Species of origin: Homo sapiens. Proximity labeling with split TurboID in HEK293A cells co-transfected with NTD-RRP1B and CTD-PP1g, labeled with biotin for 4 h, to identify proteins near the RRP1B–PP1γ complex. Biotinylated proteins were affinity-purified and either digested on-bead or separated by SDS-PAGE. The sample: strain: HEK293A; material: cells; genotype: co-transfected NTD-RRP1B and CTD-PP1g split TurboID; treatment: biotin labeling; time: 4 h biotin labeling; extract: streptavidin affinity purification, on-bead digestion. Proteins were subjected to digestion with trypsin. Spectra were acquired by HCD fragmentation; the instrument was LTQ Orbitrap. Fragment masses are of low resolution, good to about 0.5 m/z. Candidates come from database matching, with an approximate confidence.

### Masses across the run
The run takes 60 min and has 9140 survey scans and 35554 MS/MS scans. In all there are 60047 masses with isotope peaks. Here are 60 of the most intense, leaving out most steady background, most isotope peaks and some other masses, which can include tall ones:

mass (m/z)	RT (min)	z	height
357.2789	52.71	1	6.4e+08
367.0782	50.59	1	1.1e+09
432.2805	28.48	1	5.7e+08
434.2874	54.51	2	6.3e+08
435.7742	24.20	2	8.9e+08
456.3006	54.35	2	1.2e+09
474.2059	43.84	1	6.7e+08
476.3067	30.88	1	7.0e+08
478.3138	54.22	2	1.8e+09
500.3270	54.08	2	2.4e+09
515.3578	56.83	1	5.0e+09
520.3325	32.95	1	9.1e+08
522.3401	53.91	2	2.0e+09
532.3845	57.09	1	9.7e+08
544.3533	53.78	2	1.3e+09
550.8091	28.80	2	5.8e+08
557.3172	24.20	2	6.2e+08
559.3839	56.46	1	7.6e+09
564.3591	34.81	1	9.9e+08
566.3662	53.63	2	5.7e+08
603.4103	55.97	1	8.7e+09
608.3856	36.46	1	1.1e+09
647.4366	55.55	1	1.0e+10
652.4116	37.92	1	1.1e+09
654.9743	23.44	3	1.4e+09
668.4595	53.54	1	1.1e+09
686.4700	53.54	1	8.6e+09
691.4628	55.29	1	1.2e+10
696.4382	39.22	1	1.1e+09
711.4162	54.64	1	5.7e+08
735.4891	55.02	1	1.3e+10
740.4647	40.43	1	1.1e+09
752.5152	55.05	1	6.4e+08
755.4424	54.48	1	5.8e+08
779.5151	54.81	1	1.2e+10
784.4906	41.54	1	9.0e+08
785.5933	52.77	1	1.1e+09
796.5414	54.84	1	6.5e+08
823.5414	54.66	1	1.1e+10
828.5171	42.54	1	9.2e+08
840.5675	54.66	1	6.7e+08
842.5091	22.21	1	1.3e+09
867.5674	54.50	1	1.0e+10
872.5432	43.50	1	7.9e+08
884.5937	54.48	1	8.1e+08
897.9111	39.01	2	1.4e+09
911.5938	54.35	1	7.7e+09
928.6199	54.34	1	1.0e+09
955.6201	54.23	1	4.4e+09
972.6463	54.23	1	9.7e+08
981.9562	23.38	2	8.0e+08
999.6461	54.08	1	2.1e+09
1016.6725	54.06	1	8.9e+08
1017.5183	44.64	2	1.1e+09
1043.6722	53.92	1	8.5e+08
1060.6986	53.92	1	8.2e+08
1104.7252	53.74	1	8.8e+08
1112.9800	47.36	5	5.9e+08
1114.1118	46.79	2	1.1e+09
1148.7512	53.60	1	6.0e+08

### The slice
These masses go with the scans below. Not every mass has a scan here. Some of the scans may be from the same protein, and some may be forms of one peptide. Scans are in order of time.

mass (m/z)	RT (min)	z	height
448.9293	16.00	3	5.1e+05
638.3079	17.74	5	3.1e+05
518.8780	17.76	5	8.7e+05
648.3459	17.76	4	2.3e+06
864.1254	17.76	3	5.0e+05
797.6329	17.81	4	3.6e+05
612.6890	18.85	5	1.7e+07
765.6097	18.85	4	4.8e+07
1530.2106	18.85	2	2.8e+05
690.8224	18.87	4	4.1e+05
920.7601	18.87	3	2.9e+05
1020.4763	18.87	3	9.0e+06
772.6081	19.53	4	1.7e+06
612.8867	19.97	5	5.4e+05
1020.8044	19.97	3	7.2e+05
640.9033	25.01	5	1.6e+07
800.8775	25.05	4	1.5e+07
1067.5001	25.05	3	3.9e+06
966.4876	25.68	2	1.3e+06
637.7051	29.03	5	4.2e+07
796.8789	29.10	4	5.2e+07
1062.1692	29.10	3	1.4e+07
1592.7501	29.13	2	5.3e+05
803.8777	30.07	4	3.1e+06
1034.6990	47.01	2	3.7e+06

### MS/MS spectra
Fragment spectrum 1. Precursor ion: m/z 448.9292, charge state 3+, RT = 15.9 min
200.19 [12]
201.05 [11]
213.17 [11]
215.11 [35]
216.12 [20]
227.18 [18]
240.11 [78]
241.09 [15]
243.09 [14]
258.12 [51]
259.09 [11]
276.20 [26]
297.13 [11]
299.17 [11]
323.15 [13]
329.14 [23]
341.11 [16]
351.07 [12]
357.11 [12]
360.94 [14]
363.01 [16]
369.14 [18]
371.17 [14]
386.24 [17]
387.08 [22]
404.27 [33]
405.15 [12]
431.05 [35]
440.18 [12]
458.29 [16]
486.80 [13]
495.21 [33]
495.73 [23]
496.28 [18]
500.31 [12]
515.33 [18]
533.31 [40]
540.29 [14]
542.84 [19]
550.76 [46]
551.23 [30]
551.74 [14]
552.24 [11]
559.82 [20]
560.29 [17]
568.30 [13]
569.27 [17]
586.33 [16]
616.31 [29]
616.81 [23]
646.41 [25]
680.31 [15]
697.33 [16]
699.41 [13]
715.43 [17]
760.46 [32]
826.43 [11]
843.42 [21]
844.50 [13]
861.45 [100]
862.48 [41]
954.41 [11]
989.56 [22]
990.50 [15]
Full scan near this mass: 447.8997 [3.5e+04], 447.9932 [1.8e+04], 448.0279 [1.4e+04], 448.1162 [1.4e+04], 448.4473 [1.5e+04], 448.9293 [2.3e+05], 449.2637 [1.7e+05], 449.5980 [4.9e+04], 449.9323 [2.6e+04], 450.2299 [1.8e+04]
ID: LLEKTNLEKEK, probability 99%
Source protein: Ribosomal RNA processing protein 1 homolog B (RRP1B, Q14684)
Matched peaks: {"276.20": "y2 +EK", "404.27": "y3 +K", "533.31": "y4 +E", "646.41": "y5 +L", "760.46": "y6 +N", "861.45": "y7 +T", "431.05": "y7++", "989.56": "y8 +K", "495.21": "y8++", "559.82": "y9++ +E", "616.31": "y10++ +L", "227.18": "b2 +LL", "699.41": "b6", "258.12": "y2-H2O", "386.24": "y3-H2O", "515.33": "y4-H2O", "405.15": "y3 M+1", "862.48": "y7 M+1", "990.50": "y8 M+1"}

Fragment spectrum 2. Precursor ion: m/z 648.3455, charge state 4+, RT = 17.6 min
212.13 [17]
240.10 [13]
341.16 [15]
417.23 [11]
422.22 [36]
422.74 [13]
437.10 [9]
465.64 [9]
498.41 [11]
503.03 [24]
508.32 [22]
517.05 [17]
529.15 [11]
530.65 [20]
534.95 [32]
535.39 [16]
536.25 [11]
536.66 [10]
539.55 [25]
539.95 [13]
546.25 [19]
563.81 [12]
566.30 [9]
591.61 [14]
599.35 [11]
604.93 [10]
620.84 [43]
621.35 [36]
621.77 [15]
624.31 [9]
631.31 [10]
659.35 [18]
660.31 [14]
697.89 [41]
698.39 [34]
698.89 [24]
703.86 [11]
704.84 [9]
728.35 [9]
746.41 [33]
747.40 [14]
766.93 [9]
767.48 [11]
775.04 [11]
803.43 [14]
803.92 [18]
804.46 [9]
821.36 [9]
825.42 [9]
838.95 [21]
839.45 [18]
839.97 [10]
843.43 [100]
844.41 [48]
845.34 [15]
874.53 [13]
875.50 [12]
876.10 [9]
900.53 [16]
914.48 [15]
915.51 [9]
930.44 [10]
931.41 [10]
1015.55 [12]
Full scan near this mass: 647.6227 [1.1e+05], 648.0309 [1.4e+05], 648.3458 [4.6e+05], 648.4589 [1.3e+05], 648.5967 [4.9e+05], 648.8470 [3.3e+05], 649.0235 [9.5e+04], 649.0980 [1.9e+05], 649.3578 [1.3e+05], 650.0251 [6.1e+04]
ID: KKKHHLQPENPGPGGAAPSLEQNR, probability 99%
Source protein: Ribosomal RNA processing protein 1 homolog B (RRP1B, Q14684)
Matched peaks: {"417.23": "y3 +QNR", "546.25": "y4 +E", "659.35": "y5 +L", "746.41": "y6 +S", "843.43": "y7 +P", "422.22": "y7++", "914.48": "y8 +A", "900.53": "b7", "563.81": "b9++ +PE", "620.84": "b10++ +N", "697.89": "b12++ +PG", "775.04": "b14++ +PG", "803.92": "b15++ +G", "838.95": "b16++ +A", "874.53": "b17++ +A", "728.35": "y6-H2O", "825.42": "y7-H2O", "747.40": "y6 M+1", "844.41": "y7 M+1", "915.51": "y8 M+1"}

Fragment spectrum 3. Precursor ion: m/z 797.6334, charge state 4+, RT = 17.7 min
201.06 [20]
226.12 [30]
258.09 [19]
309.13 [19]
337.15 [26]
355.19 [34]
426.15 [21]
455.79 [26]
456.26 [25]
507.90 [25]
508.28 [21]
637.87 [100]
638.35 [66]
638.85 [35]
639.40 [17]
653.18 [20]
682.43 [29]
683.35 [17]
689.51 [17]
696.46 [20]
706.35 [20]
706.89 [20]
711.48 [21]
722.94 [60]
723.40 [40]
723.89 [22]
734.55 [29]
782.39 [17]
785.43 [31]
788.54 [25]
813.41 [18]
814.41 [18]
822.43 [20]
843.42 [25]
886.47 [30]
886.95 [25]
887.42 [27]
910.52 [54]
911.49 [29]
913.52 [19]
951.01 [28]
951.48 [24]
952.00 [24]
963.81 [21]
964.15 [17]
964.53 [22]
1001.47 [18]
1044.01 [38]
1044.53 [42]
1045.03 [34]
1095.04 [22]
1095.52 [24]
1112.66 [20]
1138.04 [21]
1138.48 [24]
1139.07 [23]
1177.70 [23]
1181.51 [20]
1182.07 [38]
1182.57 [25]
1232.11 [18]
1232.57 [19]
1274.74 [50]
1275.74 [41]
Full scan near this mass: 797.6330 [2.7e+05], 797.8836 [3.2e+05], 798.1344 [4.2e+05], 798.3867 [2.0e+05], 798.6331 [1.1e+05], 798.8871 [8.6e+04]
ID: VAEPGAEATSSTGEESGSEHPPAVPMHNKRK, probability 99%
Source protein: Ribosomal RNA processing protein 1 homolog B (RRP1B, Q14684)
Matched peaks: {"682.43": "y5", "813.41": "y6 +M", "910.52": "y7 +P", "455.79": "y7++", "1177.70": "y10 +PAV", "1274.74": "y11 +P", "637.87": "y11++", "814.41": "y14++ +SEH", "843.42": "y15++ +G", "886.47": "y16++ +S", "951.01": "y17++ +E", "1044.01": "y19++ +GE", "1138.48": "y21++ +ST", "1181.51": "y22++ +S", "1232.57": "y23++ +T", "963.81": "y28+++", "913.52": "b10", "683.35": "y5 M+1", "911.49": "y7 M+1", "1275.74": "y11 M+1"}

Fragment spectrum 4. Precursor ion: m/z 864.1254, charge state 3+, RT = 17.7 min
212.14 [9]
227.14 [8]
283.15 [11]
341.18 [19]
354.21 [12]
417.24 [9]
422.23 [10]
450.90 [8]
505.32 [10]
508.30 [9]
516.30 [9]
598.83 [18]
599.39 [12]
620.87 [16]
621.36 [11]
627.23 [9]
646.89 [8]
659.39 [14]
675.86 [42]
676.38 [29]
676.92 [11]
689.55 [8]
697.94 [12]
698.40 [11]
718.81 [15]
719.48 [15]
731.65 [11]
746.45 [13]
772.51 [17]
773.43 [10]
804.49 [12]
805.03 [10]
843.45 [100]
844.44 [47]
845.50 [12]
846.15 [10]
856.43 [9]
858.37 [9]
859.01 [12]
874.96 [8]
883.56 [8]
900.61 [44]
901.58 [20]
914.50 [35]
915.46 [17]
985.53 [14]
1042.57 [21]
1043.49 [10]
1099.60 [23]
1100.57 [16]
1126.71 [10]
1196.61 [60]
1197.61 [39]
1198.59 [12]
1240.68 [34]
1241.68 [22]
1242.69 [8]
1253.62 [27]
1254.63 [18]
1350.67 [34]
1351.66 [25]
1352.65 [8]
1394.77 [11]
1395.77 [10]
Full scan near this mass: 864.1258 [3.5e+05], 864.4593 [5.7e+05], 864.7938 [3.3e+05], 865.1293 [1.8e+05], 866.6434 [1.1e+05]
Same neutral mass as scan 2, at another charge and at about the same time. The peaks in common include that scan's b7, b10++, b12++, b17++, y3, y7, y7++ and y8.
ID: KKKHHLQPENPGPGGAAPSLEQNR, probability 99%
Source protein: Ribosomal RNA processing protein 1 homolog B (RRP1B, Q14684)
Matched peaks: {"417.24": "y3 +QNR", "843.45": "y7", "422.23": "y7++", "914.50": "y8 +A", "985.53": "y9 +A", "1042.57": "y10 +G", "1099.60": "y11 +G", "1196.61": "y12 +P", "598.83": "y12++", "1253.62": "y13 +G", "627.23": "y13++", "1350.67": "y14 +P", "675.86": "y14++", "846.15": "y17++ +PEN", "772.51": "b6", "900.61": "b7 +Q", "450.90": "b7++", "1126.71": "b9 +PE", "1240.68": "b10 +N", "620.87": "b10++", "1394.77": "b12 +PG", "697.94": "b12++", "874.96": "b17++", "505.32": "b4-NH3", "883.56": "b7-NH3", "659.39": "y5 or b5", "746.45": "y6 or b13++", "858.37": "parent-H2O+++", "773.43": "b6 M+1", "844.44": "y7 M+1", "901.58": "b7 M+1", "915.46": "y8 M+1", "1043.49": "y10 M+1", "1100.57": "y11 M+1", "1197.61": "y12 M+1", "1241.68": "b10 M+1", "1254.63": "y13 M+1", "1351.66": "y14 M+1", "1395.77": "b12 M+1"}

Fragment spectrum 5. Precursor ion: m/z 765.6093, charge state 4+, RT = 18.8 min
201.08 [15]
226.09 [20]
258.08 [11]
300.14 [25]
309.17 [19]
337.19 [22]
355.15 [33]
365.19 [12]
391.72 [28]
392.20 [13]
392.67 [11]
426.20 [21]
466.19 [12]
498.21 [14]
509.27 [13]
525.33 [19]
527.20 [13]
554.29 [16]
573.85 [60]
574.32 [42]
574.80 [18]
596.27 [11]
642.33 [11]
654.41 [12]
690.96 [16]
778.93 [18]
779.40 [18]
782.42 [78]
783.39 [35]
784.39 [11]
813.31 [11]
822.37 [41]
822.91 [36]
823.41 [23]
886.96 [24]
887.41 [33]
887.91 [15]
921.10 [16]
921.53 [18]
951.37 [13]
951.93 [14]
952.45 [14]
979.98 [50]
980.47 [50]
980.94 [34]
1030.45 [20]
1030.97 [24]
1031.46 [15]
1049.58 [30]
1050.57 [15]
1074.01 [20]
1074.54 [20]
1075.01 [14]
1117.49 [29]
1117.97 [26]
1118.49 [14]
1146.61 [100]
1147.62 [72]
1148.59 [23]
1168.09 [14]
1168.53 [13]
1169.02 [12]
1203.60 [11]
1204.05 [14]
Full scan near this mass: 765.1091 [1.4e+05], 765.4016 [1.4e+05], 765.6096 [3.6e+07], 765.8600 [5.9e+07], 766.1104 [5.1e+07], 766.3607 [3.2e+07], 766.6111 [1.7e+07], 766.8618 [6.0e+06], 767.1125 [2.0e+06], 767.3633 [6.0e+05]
Compared with scan 3, the neutral mass is about 128.10 Da lighter. Shifted by that mass, divided by the ion's charge: scan 3's y5 to 554.29 (y4 here), y7 to 782.42 (y6 here), y7++ to 391.72 (y6++ here), y10 to 1049.58 (y9 here), y11 to 1146.61 (y10 here).
ID: VAEPGAEATSSTGEESGSEHPPAVPMHNKR, probability 99%
Source protein: Ribosomal RNA processing protein 1 homolog B (RRP1B, Q14684)
Matched peaks: {"554.29": "y4", "782.42": "y6 +PM", "391.72": "y6++", "952.45": "y8 +AV", "1049.58": "y9 +P", "1146.61": "y10 +P", "573.85": "y10++", "642.33": "y11++ +H", "822.37": "y15++", "887.41": "y16++ +E", "951.93": "y17++ +E", "979.98": "y18++ +G", "1030.97": "y19++ +T", "1074.01": "y20++ +S", "1117.49": "y21++ +S", "1168.09": "y22++ +T", "1204.05": "y23++ +A", "921.10": "y27+++", "300.14": "b3 +VAE", "525.33": "b6 +PGA", "654.41": "b7 +E", "783.39": "y6 M+1", "1050.57": "y9 M+1", "1147.62": "y10 M+1"}

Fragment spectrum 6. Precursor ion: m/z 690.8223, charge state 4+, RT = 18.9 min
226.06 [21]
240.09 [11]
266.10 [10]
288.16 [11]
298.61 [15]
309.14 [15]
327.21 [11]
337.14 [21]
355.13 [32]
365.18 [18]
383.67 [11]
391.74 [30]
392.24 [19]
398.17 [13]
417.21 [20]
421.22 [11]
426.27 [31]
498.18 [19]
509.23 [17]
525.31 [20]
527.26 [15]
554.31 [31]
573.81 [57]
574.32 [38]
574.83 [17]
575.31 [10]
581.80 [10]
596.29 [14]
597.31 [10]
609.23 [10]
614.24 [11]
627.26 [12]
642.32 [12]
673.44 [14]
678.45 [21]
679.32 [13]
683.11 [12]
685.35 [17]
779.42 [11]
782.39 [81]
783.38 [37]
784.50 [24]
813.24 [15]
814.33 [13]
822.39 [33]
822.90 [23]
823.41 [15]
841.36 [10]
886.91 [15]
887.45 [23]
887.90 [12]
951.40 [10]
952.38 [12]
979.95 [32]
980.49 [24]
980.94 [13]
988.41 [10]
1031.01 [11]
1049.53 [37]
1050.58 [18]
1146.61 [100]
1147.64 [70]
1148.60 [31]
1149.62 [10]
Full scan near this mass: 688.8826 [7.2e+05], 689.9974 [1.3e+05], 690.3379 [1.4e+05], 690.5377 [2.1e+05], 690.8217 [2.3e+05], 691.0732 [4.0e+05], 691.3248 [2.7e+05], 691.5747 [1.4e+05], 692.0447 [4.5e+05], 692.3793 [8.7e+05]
Compared with scan 5, this peptide measures about 299.15 Da lighter. The two peak together, so the shorter may have broken off the longer in the ion source. Recurring here: that scan's y6++, y8, y9, y10, y10++, y11++, y15++ and y18++. Shifted by that mass: that scan's b6 to 226.06 (b3 here), b7 to 355.13 (b4 here).
ID: PGAEATSSTGEESGSEHPPAVPMHNKR, probability 99%
Source protein: Ribosomal RNA processing protein 1 homolog B (RRP1B, Q14684)
Matched peaks: {"417.21": "y3 +NKR", "554.31": "y4 +H", "685.35": "y5 +M", "782.39": "y6 +P", "391.74": "y6++", "952.38": "y8 +AV", "1049.53": "y9 +P", "525.31": "y9++", "1146.61": "y10 +P", "573.81": "y10++", "642.32": "y11++ +H", "822.39": "y15++", "886.91": "y16++ +E", "951.40": "y17++ +E", "979.95": "y18++ +G", "226.06": "b3 +PGA", "355.13": "b4 +E", "426.27": "b5 +A", "527.26": "b6 +T", "614.24": "b7 +S", "988.41": "b11", "337.14": "b4-H2O", "509.23": "b6-H2O", "596.29": "b7-H2O", "841.36": "b10-H2O", "398.17": "a5", "783.38": "y6 M+1", "1050.58": "y9 M+1", "1147.64": "y10 M+1"}

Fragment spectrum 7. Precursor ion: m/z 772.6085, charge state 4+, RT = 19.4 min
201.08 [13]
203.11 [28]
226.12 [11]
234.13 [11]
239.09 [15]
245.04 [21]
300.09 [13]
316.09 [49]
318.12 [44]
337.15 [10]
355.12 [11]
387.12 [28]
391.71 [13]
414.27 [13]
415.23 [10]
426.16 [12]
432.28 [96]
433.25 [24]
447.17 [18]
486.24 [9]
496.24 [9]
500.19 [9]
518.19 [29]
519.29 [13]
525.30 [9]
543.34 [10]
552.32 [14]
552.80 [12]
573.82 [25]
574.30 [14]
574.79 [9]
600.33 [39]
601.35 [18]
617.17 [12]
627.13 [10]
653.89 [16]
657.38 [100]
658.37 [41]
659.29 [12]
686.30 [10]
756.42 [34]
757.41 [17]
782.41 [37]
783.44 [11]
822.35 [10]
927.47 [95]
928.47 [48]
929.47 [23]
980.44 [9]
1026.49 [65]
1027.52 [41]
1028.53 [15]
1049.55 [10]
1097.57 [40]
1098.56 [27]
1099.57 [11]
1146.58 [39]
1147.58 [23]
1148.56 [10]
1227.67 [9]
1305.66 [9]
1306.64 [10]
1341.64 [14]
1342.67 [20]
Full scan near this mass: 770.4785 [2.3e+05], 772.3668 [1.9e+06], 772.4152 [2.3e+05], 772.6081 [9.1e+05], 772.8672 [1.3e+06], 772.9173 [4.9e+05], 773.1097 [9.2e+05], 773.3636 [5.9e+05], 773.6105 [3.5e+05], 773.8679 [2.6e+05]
ID: VAEPGAEATS[+27.9949]STGEESGSEHPPAVPMHNKR, probability 10%; or VAEPGAEATSS[+27.9949]TGEESGSEHPPAVPMHNKR, probability 10%; or VAEPGAEAT[+27.9949]SSTGEESGSEHPPAVPMHNKR, probability 5%
Source protein: Ribosomal RNA processing protein 1 homolog B (RRP1B, Q14684), if the peptide is right
Matched peaks under the best match: {"782.41": "y6", "391.71": "y6++", "1049.55": "y9 +PAV", "1146.58": "y10 +P", "573.82": "y10++", "822.35": "y15++", "980.44": "y18++ +GEE", "653.89": "y18+++", "300.09": "b3 +VAE", "525.30": "b6 +PGA", "783.44": "y6 M+1", "1147.58": "y10 M+1"}

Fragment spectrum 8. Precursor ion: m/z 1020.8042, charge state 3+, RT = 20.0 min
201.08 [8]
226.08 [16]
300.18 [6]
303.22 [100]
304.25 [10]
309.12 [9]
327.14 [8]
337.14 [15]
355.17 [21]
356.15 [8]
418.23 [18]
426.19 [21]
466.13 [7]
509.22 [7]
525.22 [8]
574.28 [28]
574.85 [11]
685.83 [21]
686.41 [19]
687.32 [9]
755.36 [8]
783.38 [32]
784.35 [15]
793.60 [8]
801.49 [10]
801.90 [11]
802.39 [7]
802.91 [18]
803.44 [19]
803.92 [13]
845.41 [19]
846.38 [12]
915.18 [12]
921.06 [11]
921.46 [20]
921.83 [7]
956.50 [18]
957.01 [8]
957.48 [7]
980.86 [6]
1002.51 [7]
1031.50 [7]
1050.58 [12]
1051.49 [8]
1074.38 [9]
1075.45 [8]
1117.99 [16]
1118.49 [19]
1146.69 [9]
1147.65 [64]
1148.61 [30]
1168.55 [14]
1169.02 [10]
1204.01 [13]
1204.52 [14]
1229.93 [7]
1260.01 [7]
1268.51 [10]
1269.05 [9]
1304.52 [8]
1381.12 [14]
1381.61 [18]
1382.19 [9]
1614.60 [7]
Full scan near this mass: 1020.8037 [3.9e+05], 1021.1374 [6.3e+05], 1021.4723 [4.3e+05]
Relative to scan 5, the neutral mass is about 0.98 Da heavier. Recurring here: that scan's b3, b6, y10++, y20++, y22++, y23++ and y27+++.
ID: VAEPGAEATSSTGEESGSEHPPAVPMHN[+0.9840]KR, probability 85%
Source protein: Ribosomal RNA processing protein 1 homolog B (RRP1B, Q14684)
Matched peaks: {"303.22": "y2 +KR", "418.23": "y3 +N[+0.9840]", "686.41": "y5 +MH", "783.38": "y6 +P", "1050.58": "y9 +PAV", "1147.65": "y10 +P", "574.28": "y10++", "980.86": "y18++", "1074.38": "y20++ +ST", "1118.49": "y21++ +S", "1168.55": "y22++ +T", "1204.52": "y23++ +A", "1268.51": "y24++ +E", "1304.52": "y25++ +A", "1381.61": "y27++ +PG", "921.46": "y27+++", "300.18": "b3 +VAE", "525.22": "b6 +PGA", "426.19": "a5", "687.32": "y5 M+1", "784.35": "y6 M+1", "1051.49": "y9 M+1", "1148.61": "y10 M+1"}

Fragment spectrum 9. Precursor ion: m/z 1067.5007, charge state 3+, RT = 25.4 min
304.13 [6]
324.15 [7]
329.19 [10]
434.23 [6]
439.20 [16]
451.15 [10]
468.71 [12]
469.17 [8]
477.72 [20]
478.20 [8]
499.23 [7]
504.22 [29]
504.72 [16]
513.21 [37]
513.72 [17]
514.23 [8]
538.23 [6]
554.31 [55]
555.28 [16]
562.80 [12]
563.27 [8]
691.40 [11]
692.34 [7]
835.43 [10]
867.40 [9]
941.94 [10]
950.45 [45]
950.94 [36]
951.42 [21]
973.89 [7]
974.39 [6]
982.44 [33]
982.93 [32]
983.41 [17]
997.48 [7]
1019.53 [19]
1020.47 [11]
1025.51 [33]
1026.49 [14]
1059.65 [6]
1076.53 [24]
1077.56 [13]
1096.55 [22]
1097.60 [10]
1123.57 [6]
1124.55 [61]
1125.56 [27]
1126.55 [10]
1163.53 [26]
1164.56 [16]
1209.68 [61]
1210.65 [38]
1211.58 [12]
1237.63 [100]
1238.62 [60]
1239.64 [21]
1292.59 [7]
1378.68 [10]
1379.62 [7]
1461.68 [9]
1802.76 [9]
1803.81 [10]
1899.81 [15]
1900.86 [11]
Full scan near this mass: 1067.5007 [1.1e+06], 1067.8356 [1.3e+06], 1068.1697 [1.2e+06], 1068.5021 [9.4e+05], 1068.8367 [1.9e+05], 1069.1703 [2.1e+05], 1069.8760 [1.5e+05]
ID: AHREMLESAVLPPEDM[+15.9949]SQSGPSGSHPQGPR, probability 90%
Source protein: Ribosomal RNA processing protein 1 homolog B (RRP1B, Q14684)
Matched peaks: {"329.19": "y3 +GPR", "554.31": "y5 +PQ", "691.40": "y6 +H", "835.43": "y8 +GS", "1019.53": "y10 +PS", "1076.53": "y11 +G", "1163.53": "y12 +S", "1378.68": "y14 +SQ", "982.44": "y19++", "867.40": "b7", "434.23": "b7++", "477.72": "b8++ +S", "1025.51": "b9 +A", "513.21": "b9++", "1124.55": "b10 +V", "562.80": "b10++", "1237.63": "b11 +L", "439.20": "y4-H2O", "1059.65": "y11-NH3", "304.13": "b5-H2O++", "997.48": "a9", "1096.55": "a10", "1209.68": "a11", "555.28": "y5 M+1", "1020.47": "y10 M+1", "1026.49": "b9 M+1", "1077.56": "y11 M+1", "1125.56": "b10 M+1", "1164.56": "y12 M+1", "1238.62": "b11 M+1", "1379.62": "y14 M+1"}

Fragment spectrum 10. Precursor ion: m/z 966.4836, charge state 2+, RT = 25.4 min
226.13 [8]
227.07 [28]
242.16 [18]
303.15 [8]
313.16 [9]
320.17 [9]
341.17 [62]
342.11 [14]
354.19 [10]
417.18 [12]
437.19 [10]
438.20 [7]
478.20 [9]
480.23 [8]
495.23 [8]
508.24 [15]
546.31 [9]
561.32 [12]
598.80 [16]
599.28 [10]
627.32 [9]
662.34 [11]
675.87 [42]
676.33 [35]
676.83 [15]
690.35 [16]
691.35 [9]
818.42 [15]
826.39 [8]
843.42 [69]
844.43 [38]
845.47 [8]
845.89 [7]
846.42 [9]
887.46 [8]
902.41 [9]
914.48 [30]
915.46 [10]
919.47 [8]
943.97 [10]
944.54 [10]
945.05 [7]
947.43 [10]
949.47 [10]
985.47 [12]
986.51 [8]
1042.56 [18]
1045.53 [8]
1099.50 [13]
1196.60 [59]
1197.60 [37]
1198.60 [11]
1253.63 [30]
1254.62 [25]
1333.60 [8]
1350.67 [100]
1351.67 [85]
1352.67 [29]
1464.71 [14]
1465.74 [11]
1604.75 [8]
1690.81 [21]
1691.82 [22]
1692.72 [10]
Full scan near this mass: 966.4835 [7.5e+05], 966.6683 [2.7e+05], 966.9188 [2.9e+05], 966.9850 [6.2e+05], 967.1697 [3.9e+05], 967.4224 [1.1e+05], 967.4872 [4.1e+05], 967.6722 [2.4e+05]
Relative to scan 2, the neutral mass is about 658.40 Da lighter. Shared peaks include scan 2's y3, y4, y7 and y8. Shifted by that mass: scan 2's b7 to 242.16 (b2 here).
ID: LQPENPGPGGAAPSLEQNR, probability 99%
Source protein: Ribosomal RNA processing protein 1 homolog B (RRP1B, Q14684)
Matched peaks: {"417.18": "y3 +QNR", "546.31": "y4 +E", "843.42": "y7 +PSL", "914.48": "y8 +A", "985.47": "y9 +A", "1042.56": "y10 +G", "1099.50": "y11 +G", "1196.60": "y12 +P", "598.80": "y12++", "1253.63": "y13 +G", "627.32": "y13++", "1350.67": "y14 +P", "675.87": "y14++", "1464.71": "y15 +N", "1690.81": "y17 +PE", "845.89": "y17++", "242.16": "b2 +LQ", "947.43": "b10", "826.39": "y7-NH3", "1333.60": "y14-NH3", "662.34": "b6-NH3", "919.47": "a10", "844.43": "y7 M+1", "915.46": "y8 M+1", "986.51": "y9 M+1", "1197.60": "y12 M+1", "1254.62": "y13 M+1", "1351.67": "y14 M+1", "1465.74": "y15 M+1", "1691.82": "y17 M+1"}

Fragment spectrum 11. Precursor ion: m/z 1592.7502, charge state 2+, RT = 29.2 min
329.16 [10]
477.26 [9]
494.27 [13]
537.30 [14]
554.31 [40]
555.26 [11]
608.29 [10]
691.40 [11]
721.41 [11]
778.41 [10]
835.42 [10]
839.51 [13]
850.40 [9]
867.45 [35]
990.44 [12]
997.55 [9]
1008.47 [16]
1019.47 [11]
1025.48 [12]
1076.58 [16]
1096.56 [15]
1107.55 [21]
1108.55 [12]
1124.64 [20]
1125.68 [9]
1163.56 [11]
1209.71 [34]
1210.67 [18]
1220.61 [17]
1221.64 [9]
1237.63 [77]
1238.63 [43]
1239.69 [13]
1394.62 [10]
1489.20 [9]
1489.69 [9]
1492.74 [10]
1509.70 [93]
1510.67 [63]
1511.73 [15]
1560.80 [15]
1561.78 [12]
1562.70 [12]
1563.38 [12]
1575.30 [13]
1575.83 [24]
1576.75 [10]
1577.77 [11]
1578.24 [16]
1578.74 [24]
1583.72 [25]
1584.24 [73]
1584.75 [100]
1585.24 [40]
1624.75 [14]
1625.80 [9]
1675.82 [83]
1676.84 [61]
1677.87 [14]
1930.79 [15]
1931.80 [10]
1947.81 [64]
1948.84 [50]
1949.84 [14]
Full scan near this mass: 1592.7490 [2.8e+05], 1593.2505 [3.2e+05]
Against scan 9, this peptide measures about 15.99 Da lighter. Shared peaks include that scan's b11, y3, y5, y6, y8, y10, y11 and y12.
ID: AHREMLESAVLPPEDMSQSGPSGSHPQGPR, probability 99%
Source protein: Ribosomal RNA processing protein 1 homolog B (RRP1B, Q14684)
Matched peaks: {"329.16": "y3 +GPR", "554.31": "y5 +PQ", "691.40": "y6 +H", "778.41": "y7 +S", "835.42": "y8 +G", "1019.47": "y10 +PS", "1076.58": "y11 +G", "1163.56": "y12 +S", "1509.70": "y15 +MSQ", "1624.75": "y16 +D", "1947.81": "y19 +PPE", "494.27": "b4", "867.45": "b7 +MLE", "1025.48": "b9 +SA", "1124.64": "b10 +V", "1237.63": "b11 +L", "1560.80": "b14 +PPE", "1675.82": "b15 +D", "537.30": "y5-NH3", "1492.74": "y15-NH3", "1930.79": "y19-NH3", "477.26": "b4-NH3", "608.29": "b5-NH3", "721.41": "b6-NH3", "850.40": "b7-NH3", "1008.47": "b9-NH3", "1107.55": "b10-NH3", "1220.61": "b11-NH3", "839.51": "a7", "997.55": "a9", "1096.56": "a10", "1209.71": "a11", "1583.72": "parent-H2O++", "555.26": "y5 M+1", "1108.55": "b10-NH3 M+1", "1125.68": "b10 M+1", "1221.64": "b11-NH3 M+1", "1238.63": "b11 M+1", "1510.67": "y15 M+1", "1561.78": "b14 M+1", "1625.80": "y16 M+1", "1676.84": "b15 M+1", "1931.80": "y19-NH3 M+1", "1948.84": "y19 M+1"}

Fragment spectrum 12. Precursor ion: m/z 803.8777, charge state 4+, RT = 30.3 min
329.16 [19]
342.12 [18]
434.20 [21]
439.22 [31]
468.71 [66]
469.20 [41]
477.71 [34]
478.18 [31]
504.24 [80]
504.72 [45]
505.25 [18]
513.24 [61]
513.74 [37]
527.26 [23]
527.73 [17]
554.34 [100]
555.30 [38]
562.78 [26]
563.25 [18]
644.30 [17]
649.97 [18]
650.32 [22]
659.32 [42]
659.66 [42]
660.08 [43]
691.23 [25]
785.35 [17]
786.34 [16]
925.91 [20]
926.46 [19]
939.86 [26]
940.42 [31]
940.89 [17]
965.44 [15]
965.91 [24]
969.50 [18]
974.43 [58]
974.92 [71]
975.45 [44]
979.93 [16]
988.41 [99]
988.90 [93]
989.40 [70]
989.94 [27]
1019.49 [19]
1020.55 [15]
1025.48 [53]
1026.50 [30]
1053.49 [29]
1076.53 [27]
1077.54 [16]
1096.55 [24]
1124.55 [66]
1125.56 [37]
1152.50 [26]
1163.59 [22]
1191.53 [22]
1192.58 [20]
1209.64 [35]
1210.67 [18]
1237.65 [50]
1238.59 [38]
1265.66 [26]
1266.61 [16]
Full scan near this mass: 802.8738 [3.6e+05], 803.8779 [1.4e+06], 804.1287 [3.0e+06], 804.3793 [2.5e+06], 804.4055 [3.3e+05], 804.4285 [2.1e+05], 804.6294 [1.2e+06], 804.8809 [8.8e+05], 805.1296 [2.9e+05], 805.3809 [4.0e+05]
ID: AHREMLESAVLPPEDMSQS[+27.9949]GPSGSHPQGPR, probability 20%; or AHREMLESAVLPPEDMS[+27.9949]QSGPSGSHPQGPR, probability 10%
Source protein: Ribosomal RNA processing protein 1 homolog B (RRP1B, Q14684), if the peptide is right
Matched peaks under the best match: {"329.16": "y3 +GPR", "554.34": "y5 +PQ", "691.23": "y6 +H", "1019.49": "y10", "1076.53": "y11 +G", "1191.53": "y12 +S[+27.9949]", "939.86": "y18++", "988.41": "y19++ +P", "659.66": "y19+++", "434.20": "b7++", "477.71": "b8++ +S", "1025.48": "b9 +A", "1124.55": "b10 +V", "562.78": "b10++", "1237.65": "b11 +L", "439.22": "y4-H2O", "926.46": "a8", "1096.55": "a10", "513.24": "b9++ or y15+++", "555.30": "y5 M+1", "1020.55": "y10 M+1", "1026.50": "b9 M+1", "1077.54": "y11 M+1", "1125.56": "b10 M+1", "1192.58": "y12 M+1", "1238.59": "b11 M+1"}

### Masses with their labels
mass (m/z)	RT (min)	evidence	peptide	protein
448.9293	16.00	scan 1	LLEKTNLEKEK	RRP1B
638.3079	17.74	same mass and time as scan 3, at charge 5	VAEPGAEATSSTGEESGSEHPPAVPMHNKRK	RRP1B
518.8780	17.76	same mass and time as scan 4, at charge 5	KKKHHLQPENPGPGGAAPSLEQNR	RRP1B
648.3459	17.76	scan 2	KKKHHLQPENPGPGGAAPSLEQNR	RRP1B
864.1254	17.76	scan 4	KKKHHLQPENPGPGGAAPSLEQNR	RRP1B
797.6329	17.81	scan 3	VAEPGAEATSSTGEESGSEHPPAVPMHNKRK	RRP1B
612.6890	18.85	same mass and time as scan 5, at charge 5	VAEPGAEATSSTGEESGSEHPPAVPMHNKR	RRP1B
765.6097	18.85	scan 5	VAEPGAEATSSTGEESGSEHPPAVPMHNKR	RRP1B
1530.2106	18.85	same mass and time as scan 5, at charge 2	VAEPGAEATSSTGEESGSEHPPAVPMHNKR	RRP1B
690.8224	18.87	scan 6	PGAEATSSTGEESGSEHPPAVPMHNKR	RRP1B
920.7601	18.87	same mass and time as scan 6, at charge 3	PGAEATSSTGEESGSEHPPAVPMHNKR	RRP1B
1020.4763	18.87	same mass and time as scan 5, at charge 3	VAEPGAEATSSTGEESGSEHPPAVPMHNKR	RRP1B
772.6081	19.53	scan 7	VAEPGAEATS[+27.9949]STGEESGSEHPPAVPMHNKR (only a guess)	RRP1B, if the peptide is right
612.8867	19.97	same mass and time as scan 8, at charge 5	VAEPGAEATSSTGEESGSEHPPAVPMHN[+0.9840]KR	RRP1B
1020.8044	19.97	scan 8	VAEPGAEATSSTGEESGSEHPPAVPMHN[+0.9840]KR	RRP1B
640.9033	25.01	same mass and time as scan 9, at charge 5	AHREMLESAVLPPEDM[+15.9949]SQSGPSGSHPQGPR	RRP1B
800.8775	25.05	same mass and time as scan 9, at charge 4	AHREMLESAVLPPEDM[+15.9949]SQSGPSGSHPQGPR	RRP1B
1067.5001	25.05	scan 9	AHREMLESAVLPPEDM[+15.9949]SQSGPSGSHPQGPR	RRP1B
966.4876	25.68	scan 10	LQPENPGPGGAAPSLEQNR	RRP1B
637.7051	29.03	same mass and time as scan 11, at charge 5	AHREMLESAVLPPEDMSQSGPSGSHPQGPR	RRP1B
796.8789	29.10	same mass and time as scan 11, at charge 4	AHREMLESAVLPPEDMSQSGPSGSHPQGPR	RRP1B
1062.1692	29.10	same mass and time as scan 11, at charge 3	AHREMLESAVLPPEDMSQSGPSGSHPQGPR	RRP1B
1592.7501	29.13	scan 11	AHREMLESAVLPPEDMSQSGPSGSHPQGPR	RRP1B
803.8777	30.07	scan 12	AHREMLESAVLPPEDMSQS[+27.9949]GPSGSHPQGPR (only a guess)	RRP1B, if the peptide is right
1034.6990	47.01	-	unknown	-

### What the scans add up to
- Scans 1, 2, 3, 4, 5, 6, 8, 9, 10 and 11: 7 peptides of Ribosomal RNA processing protein 1 homolog B (RRP1B, Q14684). These scans cover residues 370-380, 404-427, 443-473 and 482-511 of its 758 residues. Scans 7 and 12 may belong here too.